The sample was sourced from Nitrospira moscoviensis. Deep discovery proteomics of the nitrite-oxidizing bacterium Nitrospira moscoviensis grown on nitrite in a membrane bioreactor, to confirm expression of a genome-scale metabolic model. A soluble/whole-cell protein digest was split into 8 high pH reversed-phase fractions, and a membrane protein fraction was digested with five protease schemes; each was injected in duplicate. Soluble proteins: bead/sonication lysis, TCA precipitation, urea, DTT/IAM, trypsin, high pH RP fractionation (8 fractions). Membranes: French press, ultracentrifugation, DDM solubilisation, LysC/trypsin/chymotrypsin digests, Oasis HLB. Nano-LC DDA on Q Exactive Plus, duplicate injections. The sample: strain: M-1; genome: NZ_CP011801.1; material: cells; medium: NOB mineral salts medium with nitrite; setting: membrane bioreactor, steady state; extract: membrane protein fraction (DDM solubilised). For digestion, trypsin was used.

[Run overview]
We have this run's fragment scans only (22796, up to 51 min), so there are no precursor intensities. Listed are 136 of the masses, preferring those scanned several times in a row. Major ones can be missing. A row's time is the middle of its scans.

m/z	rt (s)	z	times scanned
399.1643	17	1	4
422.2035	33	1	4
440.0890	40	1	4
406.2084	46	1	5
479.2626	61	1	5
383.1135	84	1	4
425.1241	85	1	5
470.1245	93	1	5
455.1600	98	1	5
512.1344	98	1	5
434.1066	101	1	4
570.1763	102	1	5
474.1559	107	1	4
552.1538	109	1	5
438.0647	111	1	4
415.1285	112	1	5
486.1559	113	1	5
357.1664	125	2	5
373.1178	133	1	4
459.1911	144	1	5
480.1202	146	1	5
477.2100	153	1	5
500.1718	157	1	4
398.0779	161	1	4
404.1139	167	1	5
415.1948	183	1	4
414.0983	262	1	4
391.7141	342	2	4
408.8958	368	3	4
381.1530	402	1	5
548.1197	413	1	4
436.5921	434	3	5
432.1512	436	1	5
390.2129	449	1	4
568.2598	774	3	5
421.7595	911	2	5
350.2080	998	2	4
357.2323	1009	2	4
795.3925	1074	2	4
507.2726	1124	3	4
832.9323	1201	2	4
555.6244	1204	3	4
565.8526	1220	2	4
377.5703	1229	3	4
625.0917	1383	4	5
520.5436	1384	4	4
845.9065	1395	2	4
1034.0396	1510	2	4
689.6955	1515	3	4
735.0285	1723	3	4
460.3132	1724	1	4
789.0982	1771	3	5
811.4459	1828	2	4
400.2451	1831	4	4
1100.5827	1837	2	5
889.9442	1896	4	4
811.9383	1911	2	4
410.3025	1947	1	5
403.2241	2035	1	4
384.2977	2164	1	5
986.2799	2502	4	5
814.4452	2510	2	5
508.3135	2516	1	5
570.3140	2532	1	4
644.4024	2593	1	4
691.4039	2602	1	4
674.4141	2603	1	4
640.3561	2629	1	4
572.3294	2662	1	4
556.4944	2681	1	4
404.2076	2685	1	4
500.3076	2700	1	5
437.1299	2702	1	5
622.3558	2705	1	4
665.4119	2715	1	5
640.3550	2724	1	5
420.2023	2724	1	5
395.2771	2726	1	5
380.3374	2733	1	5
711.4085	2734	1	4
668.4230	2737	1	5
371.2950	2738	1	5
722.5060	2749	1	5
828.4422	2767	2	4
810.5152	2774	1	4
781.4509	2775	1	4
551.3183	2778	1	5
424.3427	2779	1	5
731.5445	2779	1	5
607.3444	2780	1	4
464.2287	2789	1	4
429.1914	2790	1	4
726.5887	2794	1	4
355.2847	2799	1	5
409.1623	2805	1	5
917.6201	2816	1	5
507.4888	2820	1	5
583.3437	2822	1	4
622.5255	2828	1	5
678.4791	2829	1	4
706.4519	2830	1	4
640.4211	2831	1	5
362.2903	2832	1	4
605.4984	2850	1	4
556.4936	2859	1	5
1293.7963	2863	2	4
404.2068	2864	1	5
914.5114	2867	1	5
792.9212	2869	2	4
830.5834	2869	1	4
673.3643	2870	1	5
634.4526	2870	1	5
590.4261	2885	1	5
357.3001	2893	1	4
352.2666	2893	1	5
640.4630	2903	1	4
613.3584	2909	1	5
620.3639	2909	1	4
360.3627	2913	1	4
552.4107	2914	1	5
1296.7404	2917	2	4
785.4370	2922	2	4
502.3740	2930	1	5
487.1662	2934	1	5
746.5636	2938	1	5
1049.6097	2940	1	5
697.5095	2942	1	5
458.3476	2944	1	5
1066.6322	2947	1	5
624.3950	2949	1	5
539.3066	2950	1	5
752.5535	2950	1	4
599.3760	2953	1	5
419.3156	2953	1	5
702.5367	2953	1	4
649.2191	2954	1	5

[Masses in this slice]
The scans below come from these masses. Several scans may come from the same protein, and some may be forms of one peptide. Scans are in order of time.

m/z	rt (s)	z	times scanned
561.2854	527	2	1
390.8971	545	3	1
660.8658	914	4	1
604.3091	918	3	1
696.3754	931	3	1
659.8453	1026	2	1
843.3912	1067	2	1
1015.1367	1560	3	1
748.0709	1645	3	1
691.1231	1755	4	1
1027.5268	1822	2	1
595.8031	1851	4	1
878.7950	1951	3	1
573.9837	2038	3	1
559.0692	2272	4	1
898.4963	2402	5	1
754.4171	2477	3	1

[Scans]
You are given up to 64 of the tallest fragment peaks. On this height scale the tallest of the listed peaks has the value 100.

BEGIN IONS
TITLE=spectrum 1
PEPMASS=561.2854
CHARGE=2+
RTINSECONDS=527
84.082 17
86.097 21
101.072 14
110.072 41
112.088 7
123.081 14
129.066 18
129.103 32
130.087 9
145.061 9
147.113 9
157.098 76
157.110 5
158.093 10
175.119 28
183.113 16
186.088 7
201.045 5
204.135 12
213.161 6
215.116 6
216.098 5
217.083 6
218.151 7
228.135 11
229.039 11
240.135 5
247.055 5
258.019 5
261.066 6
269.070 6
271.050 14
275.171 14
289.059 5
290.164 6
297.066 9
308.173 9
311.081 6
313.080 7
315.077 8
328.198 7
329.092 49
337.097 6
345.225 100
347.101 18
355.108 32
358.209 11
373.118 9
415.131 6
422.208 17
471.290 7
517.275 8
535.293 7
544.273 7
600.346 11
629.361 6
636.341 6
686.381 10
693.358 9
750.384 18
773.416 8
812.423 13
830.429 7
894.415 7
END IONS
Peak identities: no ion series assigned
First choice: none found

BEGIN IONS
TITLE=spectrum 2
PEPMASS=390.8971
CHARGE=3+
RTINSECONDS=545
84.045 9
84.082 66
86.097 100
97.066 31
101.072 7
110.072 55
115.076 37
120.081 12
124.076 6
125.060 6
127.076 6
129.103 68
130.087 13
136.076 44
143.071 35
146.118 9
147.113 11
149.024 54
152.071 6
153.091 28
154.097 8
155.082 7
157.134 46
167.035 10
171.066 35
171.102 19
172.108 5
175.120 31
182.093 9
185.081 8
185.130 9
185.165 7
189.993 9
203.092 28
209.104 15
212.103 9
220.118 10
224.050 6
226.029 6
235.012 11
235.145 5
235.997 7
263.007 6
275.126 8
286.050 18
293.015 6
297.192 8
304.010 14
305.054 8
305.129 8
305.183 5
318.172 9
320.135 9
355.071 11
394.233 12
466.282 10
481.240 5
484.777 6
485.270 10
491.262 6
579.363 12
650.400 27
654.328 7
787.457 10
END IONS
Peak identities: imm. Q-NH3 (84.045), imm. K-NH3 (84.082), imm. L/I (86.097), imm. Q (101.072), imm. H (110.072), imm. Y (136.076), a2 (157.134), y1 (175.120), b2 (185.130), y6++ (394.233), y3 (466.282), y8-NH3++ (485.270), y4 (579.363), y5 (650.400), y6 (787.457)
First choice: ALQAHALYKR [99%]
Protein: Protein translocase subunit SecA (secA, A0A0K2G7Q5)

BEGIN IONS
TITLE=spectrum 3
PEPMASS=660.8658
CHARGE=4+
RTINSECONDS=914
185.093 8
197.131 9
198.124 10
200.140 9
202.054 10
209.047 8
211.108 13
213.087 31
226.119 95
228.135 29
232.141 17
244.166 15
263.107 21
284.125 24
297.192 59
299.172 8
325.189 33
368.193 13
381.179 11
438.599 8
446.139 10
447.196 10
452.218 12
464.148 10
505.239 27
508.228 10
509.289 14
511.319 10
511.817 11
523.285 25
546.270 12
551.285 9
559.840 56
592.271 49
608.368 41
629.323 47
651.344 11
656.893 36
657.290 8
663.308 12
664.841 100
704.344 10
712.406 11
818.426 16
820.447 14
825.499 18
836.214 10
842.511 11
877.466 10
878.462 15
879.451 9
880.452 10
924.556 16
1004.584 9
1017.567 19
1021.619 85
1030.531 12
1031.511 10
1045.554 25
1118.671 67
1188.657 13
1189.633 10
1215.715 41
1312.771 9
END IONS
Peak identities: int. PD-CO (185.093), int. PV (197.131), int. PQ-CO (198.124), a2 (200.140), b2-NH3 (211.108), int. PD (213.087), int. PQ (226.119), b2 (228.135), y2 (244.166), int. EGP (284.125), b3 (299.172), int. PAPD (381.179), int. PAPDA (452.218), y9++ (511.319), y9++ iso1 (511.817), b10++ (523.285), y10++ (559.840), y11++ (608.368), b12++ (629.323), y12++ (656.893), b13++ (664.841), y6 (712.406), b7 (820.447), y7 (825.499), b8 (877.466), y9-NH3 (1004.584), a10 (1017.567), y9 (1021.619), b10 (1045.554), y10 (1118.671), y11 (1215.715), y12 (1312.771)
First choice: VQAVRHEGPAPDAPPPPVISRPQPK [99%]
Protein: Protein translocase subunit SecA (secA, A0A0K2G7Q5)

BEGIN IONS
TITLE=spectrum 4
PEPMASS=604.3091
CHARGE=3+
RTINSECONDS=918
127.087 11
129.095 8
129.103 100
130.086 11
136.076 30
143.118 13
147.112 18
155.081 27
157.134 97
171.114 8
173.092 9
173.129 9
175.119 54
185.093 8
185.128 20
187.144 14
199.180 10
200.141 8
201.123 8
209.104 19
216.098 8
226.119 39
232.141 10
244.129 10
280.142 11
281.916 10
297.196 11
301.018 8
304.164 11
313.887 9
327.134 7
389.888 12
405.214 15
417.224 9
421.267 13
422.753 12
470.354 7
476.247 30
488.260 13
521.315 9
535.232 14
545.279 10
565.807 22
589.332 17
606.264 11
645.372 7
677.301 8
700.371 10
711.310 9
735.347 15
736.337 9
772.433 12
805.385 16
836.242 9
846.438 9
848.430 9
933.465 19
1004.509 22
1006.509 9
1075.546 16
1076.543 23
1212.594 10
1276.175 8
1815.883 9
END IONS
Peak identities: a2 (157.134), y1 (175.119), b2 (185.128), int. AHA (280.142), y2 (304.164), y3 (405.214), y4 (476.247), y5 (589.332), y6-NH3 (700.371), y15-NH3++ (805.385), y7 (846.438), y8 (933.465), y9 (1004.509), y10 (1075.546), y11 (1212.594)
First choice: AIQSQAHAASEQLATER [99%]
Protein: Vitamin B12-dependent ribonucleotide reductase (nrdZ, A0A0K2GB93)

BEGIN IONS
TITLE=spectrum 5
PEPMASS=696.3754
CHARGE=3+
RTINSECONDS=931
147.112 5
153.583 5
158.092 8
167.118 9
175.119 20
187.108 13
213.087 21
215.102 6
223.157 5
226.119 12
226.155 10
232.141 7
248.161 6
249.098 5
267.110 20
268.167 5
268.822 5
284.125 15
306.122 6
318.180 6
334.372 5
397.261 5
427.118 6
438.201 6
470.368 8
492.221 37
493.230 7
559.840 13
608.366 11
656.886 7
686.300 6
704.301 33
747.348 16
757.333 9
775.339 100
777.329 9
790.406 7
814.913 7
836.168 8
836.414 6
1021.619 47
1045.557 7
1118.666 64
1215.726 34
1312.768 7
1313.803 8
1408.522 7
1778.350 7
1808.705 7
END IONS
Compared with scan 3, this peptide measures about 553.33 Da lighter. Recurring here: scan 3's y9, y10, y10++, y11, y11++, y12 and y12++. Moved by the same mass: scan 3's b7 to 267.110 (b2 here), b10 to 492.221 (b5 here).
Peak identities: y1 (147.112), int. PD (213.087), int. PQ (226.119), y2-H2O (226.155), b2-H2O (249.098), b2 (267.110), int. EGP (284.125), b3-H2O (306.122), b5 (492.221), y10++ (559.840), y11++ (608.366), y12++ (656.886), b7-H2O (686.300), b7 (704.301), a8 (747.348), b8-H2O (757.333), b8 (775.339), y9 (1021.619), y10 (1118.666), y11 (1215.726), y12 (1312.768)
First choice: HEGPAPDAPPPPVISRPQPK [90%]
Protein: Protein translocase subunit SecA (secA, A0A0K2G7Q5)

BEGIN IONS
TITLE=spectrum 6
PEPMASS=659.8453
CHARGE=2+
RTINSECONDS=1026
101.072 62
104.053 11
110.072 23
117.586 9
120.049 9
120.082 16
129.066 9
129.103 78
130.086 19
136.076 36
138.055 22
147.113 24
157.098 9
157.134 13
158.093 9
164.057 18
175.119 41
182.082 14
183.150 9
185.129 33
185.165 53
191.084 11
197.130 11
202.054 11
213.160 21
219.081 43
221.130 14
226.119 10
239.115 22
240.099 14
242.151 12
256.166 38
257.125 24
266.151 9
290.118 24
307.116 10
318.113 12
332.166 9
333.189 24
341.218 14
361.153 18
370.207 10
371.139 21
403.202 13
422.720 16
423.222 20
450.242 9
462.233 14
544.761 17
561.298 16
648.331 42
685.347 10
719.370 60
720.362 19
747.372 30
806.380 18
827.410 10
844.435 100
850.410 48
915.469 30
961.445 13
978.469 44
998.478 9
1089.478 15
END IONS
Peak identities: imm. Q (101.072), imm. M (104.053), y1-NH3 (158.093), y1 (175.119), a2 (185.165), b2 (213.160), int. MAS (290.118), y3 (333.189), b3 (341.218), int. LQQ (370.207), y4 (462.233), y10-H2O++ (544.761), y5 (561.298), y6 (648.331), y7 (719.370), y8 (850.410), y9-NH3 (961.445), y9 (978.469)
First choice: VLQQMASVEASR [99%]
Protein: histidine kinase (NITMOv2_4036, A0A0K2GHJ7)
Probable second peptide in the scan: IAAM[Oxidation]APPAEFQR (2+, m/z 659.34): b2 (185.129), b3 (256.166), b4 (403.202), y7 (844.435), y8 (915.469)

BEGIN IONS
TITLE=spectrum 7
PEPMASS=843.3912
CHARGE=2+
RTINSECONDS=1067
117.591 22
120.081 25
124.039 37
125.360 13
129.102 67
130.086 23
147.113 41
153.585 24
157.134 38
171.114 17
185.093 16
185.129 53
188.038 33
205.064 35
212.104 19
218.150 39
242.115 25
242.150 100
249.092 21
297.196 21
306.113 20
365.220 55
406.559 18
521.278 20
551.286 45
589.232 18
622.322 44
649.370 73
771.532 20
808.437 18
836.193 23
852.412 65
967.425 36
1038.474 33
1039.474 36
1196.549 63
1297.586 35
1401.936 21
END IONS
Peak identities: imm. F (120.081), y1-H2O (129.102), y1-NH3 (130.086), y1 (147.113), a2 (157.134), b2 (185.129), int. GM[Oxidation] (205.064), y2 (218.150), b3 (242.150), int. M[Oxidation]T (249.092), int. GM[Oxidation]T (306.113), y3 (365.220), y5 (551.286), y6 (622.322), y8 (852.412), y10 (1038.474), y10 iso1 (1039.474), y12 (1196.549), y13 (1297.586)
First choice: LAGM[Oxidation]TGTADTEAGEFAK [99%]
Protein: Protein translocase subunit SecA (secA, A0A0K2G7Q5)

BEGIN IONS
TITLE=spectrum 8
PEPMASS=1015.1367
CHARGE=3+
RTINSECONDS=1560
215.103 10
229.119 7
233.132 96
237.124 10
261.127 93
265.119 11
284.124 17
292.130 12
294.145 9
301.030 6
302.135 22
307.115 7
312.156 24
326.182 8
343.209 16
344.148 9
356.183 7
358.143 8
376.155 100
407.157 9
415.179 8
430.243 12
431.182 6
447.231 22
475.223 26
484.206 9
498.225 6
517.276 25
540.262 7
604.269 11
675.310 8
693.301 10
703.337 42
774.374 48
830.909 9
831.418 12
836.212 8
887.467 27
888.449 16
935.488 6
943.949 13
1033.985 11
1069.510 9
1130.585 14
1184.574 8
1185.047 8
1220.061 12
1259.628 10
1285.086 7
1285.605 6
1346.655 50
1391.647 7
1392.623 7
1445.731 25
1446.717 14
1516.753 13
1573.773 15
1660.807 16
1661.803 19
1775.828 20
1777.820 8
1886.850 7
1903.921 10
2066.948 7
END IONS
Peak identities: int. DV (215.103), int. LD (229.119), a2 (233.132), b2 (261.127), int. EAT-H2O (284.124), int. YQ (292.130), int. EAT (302.135), b3-CH4SO (312.156), y3-NH3 (326.182), y3 (343.209), int. DVE (344.148), b3-H2O (358.143), b3 (376.155), int. YQD (407.157), y4 (430.243), a4 (447.231), b4 (475.223), y5 (517.276), b5 (604.269), b6 (675.310), y7 (703.337), y8 (774.374), y17++ (830.909), y17++ iso1 (831.418), y9 (887.467), y19-NH3++ (943.949), y20++ (1033.985), y21++ (1069.510), y11 (1130.585), y24++ (1220.061), y12 (1259.628), y13 (1346.655), y27++ (1391.647), y14 (1445.731), y15 (1516.753), y16 (1573.773), y17 (1660.807), y17 iso1 (1661.803), y18 (1775.828), y19-NH3 (1886.850), y19 (1903.921), y20 (2066.948)
First choice: M[Oxidation]LDVEATEAYQDSGAVSEDKLAGESSPAR selected as M+1 [99%]
Protein: Putative Cell division protein DivIVA (NITMOv2_0633, A0A0K2G888)

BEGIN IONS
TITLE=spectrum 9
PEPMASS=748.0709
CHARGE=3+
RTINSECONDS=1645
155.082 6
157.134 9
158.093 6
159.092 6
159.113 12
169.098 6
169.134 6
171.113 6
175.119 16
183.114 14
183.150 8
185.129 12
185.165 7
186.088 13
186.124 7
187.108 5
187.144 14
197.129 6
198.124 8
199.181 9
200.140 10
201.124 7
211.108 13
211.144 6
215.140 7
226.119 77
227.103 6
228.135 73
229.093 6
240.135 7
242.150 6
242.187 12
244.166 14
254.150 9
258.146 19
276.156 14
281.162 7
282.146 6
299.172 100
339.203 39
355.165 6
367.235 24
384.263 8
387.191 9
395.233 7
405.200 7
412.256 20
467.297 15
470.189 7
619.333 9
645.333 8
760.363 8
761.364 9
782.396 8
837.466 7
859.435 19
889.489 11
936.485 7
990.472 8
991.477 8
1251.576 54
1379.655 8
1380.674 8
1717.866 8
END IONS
Peak identities: int. AI-CO (157.134), int. NA-CO (158.093), int. IP-CO (183.150), int. AI (185.129), int. NA (186.088), int. TI-CO (187.144), int. TI-H2O (197.129), int. PQ-CO (198.124), a2 (200.140), b2-NH3 (211.108), int. IP (211.144), int. TI (215.140), int. PQ (226.119), int. PE (227.103), b2 (228.135), int. QL (242.150), int. LK (242.187), y2-H2O (258.146), y2 (276.156), b3-H2O (281.162), b3-NH3 (282.146), b3 (299.172), int. IPQ (339.203), int. PEQ (355.165), a4 (384.263), y3-H2O (387.191), b4-NH3 (395.233), y3 (405.200), b4 (412.256), int. PQLK (467.297), int. PEQD (470.189), y5 (619.333), y6 (782.396), y14++ (859.435), y10 (1251.576), y14 (1717.866)
First choice: INAIIPQLKPEQDYTIEEK [99%]
Protein: Protein translocase subunit SecA (secA, A0A0K2G7Q5)

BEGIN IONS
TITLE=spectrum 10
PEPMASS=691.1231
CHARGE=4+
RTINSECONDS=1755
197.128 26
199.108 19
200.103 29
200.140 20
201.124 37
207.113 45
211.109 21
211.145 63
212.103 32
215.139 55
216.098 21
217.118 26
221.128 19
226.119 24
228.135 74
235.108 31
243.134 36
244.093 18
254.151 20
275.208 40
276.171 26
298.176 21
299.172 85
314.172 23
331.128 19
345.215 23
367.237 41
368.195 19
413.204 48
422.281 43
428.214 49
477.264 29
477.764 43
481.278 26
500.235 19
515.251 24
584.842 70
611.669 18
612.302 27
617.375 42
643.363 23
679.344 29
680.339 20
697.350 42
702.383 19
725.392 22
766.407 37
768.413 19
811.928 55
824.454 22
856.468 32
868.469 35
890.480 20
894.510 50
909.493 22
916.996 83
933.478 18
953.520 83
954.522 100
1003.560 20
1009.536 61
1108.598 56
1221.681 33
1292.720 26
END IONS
Peak identities: a2 (200.140), b2-NH3 (211.109), b2 (228.135), y2 (275.208), int. PLS (298.176), b3 (299.172), int. ALE (314.172), int. SDQ (331.128), int. PLSD (413.204), y3 (422.281), int. NALE (428.214), y16+++ (611.669), int. PLSDQA (612.302), b7-H2O (697.350), y12-NH3++ (702.383), y6 (766.407), y13++ (768.413), y14++ (811.928), y15++ (868.469), y7 (894.510), y16++ (916.996), y8 (1009.536), y9 (1108.598), y10 (1221.681), y11 (1292.720)
First choice: INALESSLTPLSDQALVDKTQDFKK [99%]
Protein: Protein translocase subunit SecA (secA, A0A0K2G7Q5)

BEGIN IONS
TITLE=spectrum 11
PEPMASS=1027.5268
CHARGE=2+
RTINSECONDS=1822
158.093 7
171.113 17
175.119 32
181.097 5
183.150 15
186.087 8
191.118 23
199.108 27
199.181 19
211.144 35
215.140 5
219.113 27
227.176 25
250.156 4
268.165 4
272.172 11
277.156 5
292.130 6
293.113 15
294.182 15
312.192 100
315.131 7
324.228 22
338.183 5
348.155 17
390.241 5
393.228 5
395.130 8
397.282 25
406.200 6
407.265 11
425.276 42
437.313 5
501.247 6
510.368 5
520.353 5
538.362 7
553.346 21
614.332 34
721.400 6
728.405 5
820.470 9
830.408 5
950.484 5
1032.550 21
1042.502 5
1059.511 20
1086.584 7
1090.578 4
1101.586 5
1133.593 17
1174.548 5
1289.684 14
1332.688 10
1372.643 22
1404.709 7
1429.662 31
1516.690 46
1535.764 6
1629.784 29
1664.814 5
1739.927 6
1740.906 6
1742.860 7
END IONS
Peak identities: y1-NH3 (158.093), a2 (171.113), y1 (175.119), b2-H2O (181.097), int. PL-CO (183.150), b2 (199.108), int. LI-CO (199.181), int. PL (211.144), int. LI (227.176), int. LY (277.156), b3-H2O (294.182), b3 (312.192), int. PLI (324.228), y2 (338.183), a4 (397.282), b4-H2O (407.265), b4 (425.276), int. PLII (437.313), y3 (501.247), a5 (510.368), b5-H2O (520.353), b5 (538.362), y4 (614.332), y6 (830.408), y8 (1059.511), y9 (1174.548), y11 (1372.643), y12 (1429.662), y13 (1516.690), y14 (1629.784), y15 (1742.860)
First choice: TPLIISGPTDQTTDLYYR [99%]
Protein: Protein translocase subunit SecA (secA, A0A0K2G7Q5)

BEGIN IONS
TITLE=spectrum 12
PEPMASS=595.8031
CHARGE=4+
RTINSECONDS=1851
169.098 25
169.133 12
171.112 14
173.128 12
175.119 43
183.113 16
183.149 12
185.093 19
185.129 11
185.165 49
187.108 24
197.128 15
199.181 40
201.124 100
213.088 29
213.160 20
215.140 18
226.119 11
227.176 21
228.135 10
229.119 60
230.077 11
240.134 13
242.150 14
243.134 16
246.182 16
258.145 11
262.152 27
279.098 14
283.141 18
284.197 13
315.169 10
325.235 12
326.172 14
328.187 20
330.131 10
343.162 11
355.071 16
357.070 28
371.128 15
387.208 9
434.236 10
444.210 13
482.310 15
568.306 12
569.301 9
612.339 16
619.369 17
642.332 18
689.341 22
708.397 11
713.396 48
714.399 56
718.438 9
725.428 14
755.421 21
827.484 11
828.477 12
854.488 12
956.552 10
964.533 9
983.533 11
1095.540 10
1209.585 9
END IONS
Peak identities: y3++ (173.128), a2 (199.181), b2 (227.176), y2 (246.182), b3 (284.197), y4 (482.310), b6 (612.339), y5 (619.369), y12++ (689.341), b7-NH3 (708.397), y6 (718.438), b7 (725.428), y9 (1095.540), y10 (1209.585)
First choice: LLGVDNLYDPANMDMVHHVVK [99%]
Protein: Protein translocase subunit SecA (secA, A0A0K2G7Q5)

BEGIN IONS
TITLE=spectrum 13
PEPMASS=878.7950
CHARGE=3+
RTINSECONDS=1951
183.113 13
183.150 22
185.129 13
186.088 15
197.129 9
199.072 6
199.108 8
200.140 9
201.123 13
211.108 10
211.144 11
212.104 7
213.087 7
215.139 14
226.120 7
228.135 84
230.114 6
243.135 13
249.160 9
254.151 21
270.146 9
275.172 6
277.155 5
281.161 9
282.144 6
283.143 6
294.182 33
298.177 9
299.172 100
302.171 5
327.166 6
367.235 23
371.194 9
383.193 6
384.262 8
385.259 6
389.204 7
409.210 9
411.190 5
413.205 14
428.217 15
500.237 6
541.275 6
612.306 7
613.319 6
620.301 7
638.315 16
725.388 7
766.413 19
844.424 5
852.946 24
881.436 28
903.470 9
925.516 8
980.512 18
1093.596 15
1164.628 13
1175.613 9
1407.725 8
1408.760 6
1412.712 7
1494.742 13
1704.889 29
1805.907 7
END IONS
Peak identities: int. SL-H2O (183.113), int. PL-CO (183.150), int. AL (185.129), int. NA (186.088), int. LT-H2O (197.129), int. TP (199.108), a2 (200.140), int. SL (201.123), b2-NH3 (211.108), int. PL (211.144), int. TQ-H2O (212.104), int. LT (215.139), b2 (228.135), int. TQ (230.114), int. LE (243.135), y2-NH3 (277.155), b3-H2O (281.161), b3-NH3 (282.144), y2 (294.182), int. PLS (298.177), b3 (299.172), int. SLT (302.171), int. SSLT (389.204), y3 (409.210), int. PLSD (413.205), int. NALE (428.217), y5-H2O (620.301), y5 (638.315), y6 (766.413), y15-NH3++ (844.424), y15++ (852.946), y7 (881.436), y16++ (903.470), y8 (980.512), y9 (1093.596), y10 (1164.628), y12 (1407.725), y13 (1494.742), y15 (1704.889)
First choice: INALESSLTPLSDQALVDKTQDFK selected as M+1 [99%]
Protein: Protein translocase subunit SecA (secA, A0A0K2G7Q5)

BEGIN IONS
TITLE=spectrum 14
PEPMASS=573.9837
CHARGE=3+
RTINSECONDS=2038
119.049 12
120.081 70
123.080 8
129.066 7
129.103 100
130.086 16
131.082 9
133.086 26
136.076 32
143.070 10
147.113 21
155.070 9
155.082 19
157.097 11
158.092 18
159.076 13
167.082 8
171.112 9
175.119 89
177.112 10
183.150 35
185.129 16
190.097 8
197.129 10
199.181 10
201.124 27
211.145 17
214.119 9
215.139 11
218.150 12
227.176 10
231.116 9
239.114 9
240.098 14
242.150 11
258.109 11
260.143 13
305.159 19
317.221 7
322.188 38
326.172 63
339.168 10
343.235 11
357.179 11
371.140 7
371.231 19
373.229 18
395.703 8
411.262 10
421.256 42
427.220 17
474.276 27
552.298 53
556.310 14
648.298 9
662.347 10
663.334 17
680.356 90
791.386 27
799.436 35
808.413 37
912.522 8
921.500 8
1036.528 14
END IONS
Peak identities: imm. F (120.081), y1-NH3 (158.092), y1 (175.119), int. PL-CO (183.150), int. IT-H2O (197.129), int. PL (211.145), int. IT (215.139), int. MV (231.116), int. IQ (242.150), b2 (260.143), y2-NH3 (305.159), y2 (322.188), int. PLD (326.172), int. KIT (343.235), int. DIQ (357.179), b3 (373.229), y3 (421.256), int. TPLD (427.220), b4 (474.276), y4 (552.298), y5-NH3 (663.334), y5 (680.356), y6-NH3 (791.386), b7 (799.436), y6 (808.413), b8 (912.522), y7 (921.500), y8 (1036.528)
First choice: MKITPLDIQQMVFR [98%]
Protein: Putative Cell division protein DivIVA (NITMOv2_0633, A0A0K2G888)

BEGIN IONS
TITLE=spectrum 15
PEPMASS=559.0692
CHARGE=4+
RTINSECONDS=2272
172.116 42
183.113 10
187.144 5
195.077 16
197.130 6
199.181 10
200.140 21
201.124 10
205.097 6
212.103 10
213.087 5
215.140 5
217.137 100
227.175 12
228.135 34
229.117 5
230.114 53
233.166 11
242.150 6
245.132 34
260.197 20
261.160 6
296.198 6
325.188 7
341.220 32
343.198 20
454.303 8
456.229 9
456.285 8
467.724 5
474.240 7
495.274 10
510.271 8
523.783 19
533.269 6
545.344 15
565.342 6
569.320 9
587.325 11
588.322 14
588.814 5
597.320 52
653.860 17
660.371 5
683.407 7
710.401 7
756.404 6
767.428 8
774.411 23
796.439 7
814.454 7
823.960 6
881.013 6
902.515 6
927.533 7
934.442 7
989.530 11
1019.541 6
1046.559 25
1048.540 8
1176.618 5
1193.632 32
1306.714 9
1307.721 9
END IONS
Peak identities: int. LT-CO (187.144), int. LT-H2O (197.130), int. LL-CO (199.181), int. LN-CO (200.140), int. FG (205.097), int. TQ-H2O (212.103), int. LT (215.140), a2 (217.137), int. LL (227.175), int. LN (228.135), int. TQ (230.114), int. IF-CO (233.166), int. QL (242.150), b2 (245.132), y2 (260.197), int. IF (261.160), int. LTQ-H2O (325.188), int. LLN (341.220), int. LTQ (343.198), int. LLNL (454.303), b4-H2O (456.229), int. LTQL (456.285), b4 (474.240), y8++ (495.274), y9++ (523.783), y4 (545.344), b5-H2O (569.320), b5 (587.325), y10-H2O++ (588.322), y10-NH3++ (588.814), y10++ (597.320), y11++ (653.860), y5 (660.371), y12++ (710.401), y6-H2O (756.404), y13++ (767.428), y6 (774.411), b7-H2O (796.439), b7 (814.454), y14++ (823.960), y7 (902.515), b8 (927.533), y8 (989.530), y9 (1046.559), y10-NH3 (1176.618), y10 (1193.632), y11 (1306.714), y11 iso1 (1307.721)
First choice: MLTQLLNLIFGSKNDREIK [99%]
Protein: Protein translocase subunit SecA (secA, A0A0K2G7Q5)

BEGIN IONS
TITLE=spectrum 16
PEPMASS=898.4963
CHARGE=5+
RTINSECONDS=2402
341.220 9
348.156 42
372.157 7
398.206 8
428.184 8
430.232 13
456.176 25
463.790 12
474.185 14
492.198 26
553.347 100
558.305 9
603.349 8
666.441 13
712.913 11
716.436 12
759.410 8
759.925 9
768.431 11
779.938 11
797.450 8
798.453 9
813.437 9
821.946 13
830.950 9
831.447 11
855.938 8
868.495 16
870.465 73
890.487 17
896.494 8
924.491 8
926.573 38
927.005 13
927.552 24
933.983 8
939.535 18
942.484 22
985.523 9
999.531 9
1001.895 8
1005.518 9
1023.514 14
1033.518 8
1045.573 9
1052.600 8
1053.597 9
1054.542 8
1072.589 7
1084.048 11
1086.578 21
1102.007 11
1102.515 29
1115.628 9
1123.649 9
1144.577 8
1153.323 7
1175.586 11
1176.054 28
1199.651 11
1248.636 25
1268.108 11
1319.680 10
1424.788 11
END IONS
Peak identities: no ion series assigned
First choice: not identified

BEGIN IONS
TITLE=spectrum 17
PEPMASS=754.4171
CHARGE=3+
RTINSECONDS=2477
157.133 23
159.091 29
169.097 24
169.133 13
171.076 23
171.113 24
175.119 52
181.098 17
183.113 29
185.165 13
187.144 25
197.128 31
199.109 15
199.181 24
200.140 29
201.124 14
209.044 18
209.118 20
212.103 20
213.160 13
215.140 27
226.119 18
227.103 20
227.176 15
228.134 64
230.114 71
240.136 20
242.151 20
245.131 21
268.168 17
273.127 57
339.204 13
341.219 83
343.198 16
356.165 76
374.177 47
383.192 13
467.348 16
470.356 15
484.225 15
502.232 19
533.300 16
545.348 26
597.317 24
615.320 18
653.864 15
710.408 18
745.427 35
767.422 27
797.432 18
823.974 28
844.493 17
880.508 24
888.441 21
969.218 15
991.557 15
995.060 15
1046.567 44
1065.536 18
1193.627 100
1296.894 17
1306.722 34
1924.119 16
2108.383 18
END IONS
Relative to scan 15, this peptide measures about 27.98 Da heavier. The peaks in common include that scan's y9, y10, y10++, y11, y11++, y12++, y13++ and y14++. Moved by the same mass: that scan's b4 to 502.232, b5 to 615.320.
Peak identities: a2 (245.131), b2 (273.127), int. LLN (341.219), int. LTQ (343.198), b3-H2O (356.165), b3 (374.177), b4-H2O (484.225), b4 (502.232), y4 (545.348), y10++ (597.317), b5 (615.320), y11++ (653.864), y12++ (710.408), y13++ (767.422), y14++ (823.974), y15++ (880.508), y17++ (995.060), y9 (1046.567), y10 (1193.627), y11 (1306.722)
First choice: [Formyl]-MLTQLLNLIFGSKNDREIK [85%]; anything else [15%]
Protein: Protein translocase subunit SecA (secA, A0A0K2G7Q5)

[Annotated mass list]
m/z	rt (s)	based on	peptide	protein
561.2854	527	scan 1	unknown	-
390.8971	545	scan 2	ALQAHALYKR	secA
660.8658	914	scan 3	VQAVRHEGPAPDAPPPPVISRPQPK	secA
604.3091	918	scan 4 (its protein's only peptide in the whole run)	AIQSQAHAASEQLATER	nrdZ (rests on one peptide)
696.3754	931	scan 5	HEGPAPDAPPPPVISRPQPK	secA
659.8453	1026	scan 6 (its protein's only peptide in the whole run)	VLQQMASVEASR	histidine kinase (A0A0K2GHJ7) (rests on one peptide)
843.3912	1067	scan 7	LAGM[Oxidation]TGTADTEAGEFAK	secA
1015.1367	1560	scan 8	M[Oxidation]LDVEATEAYQDSGAVSEDKLAGESSPAR selected as M+1	Putative Cell division protein DivIVA (A0A0K2G888)
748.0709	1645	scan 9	INAIIPQLKPEQDYTIEEK	secA
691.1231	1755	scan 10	INALESSLTPLSDQALVDKTQDFKK	secA
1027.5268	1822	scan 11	TPLIISGPTDQTTDLYYR	secA
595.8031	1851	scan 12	LLGVDNLYDPANMDMVHHVVK	secA
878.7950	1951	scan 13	INALESSLTPLSDQALVDKTQDFK selected as M+1	secA
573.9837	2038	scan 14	MKITPLDIQQMVFR	Putative Cell division protein DivIVA (A0A0K2G888)
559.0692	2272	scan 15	MLTQLLNLIFGSKNDREIK	secA
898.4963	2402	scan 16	unknown	-
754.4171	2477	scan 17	[Formyl]-MLTQLLNLIFGSKNDREIK	secA

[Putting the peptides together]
- Scans 2, 3, 5, 7, 9, 10, 11, 12, 13, 15 and 17: 10 peptides of Protein translocase subunit SecA (secA, A0A0K2G7Q5). These scans cover residues 1-19, 28-52, 240-276, 293-323, 388-404 and 840-864 of its 907 residues.
- Scans 8 and 14: 2 peptides of Putative Cell division protein DivIVA (NITMOv2_0633, A0A0K2G888). These scans cover residues 5-18 and 146-174 of its 174 residues.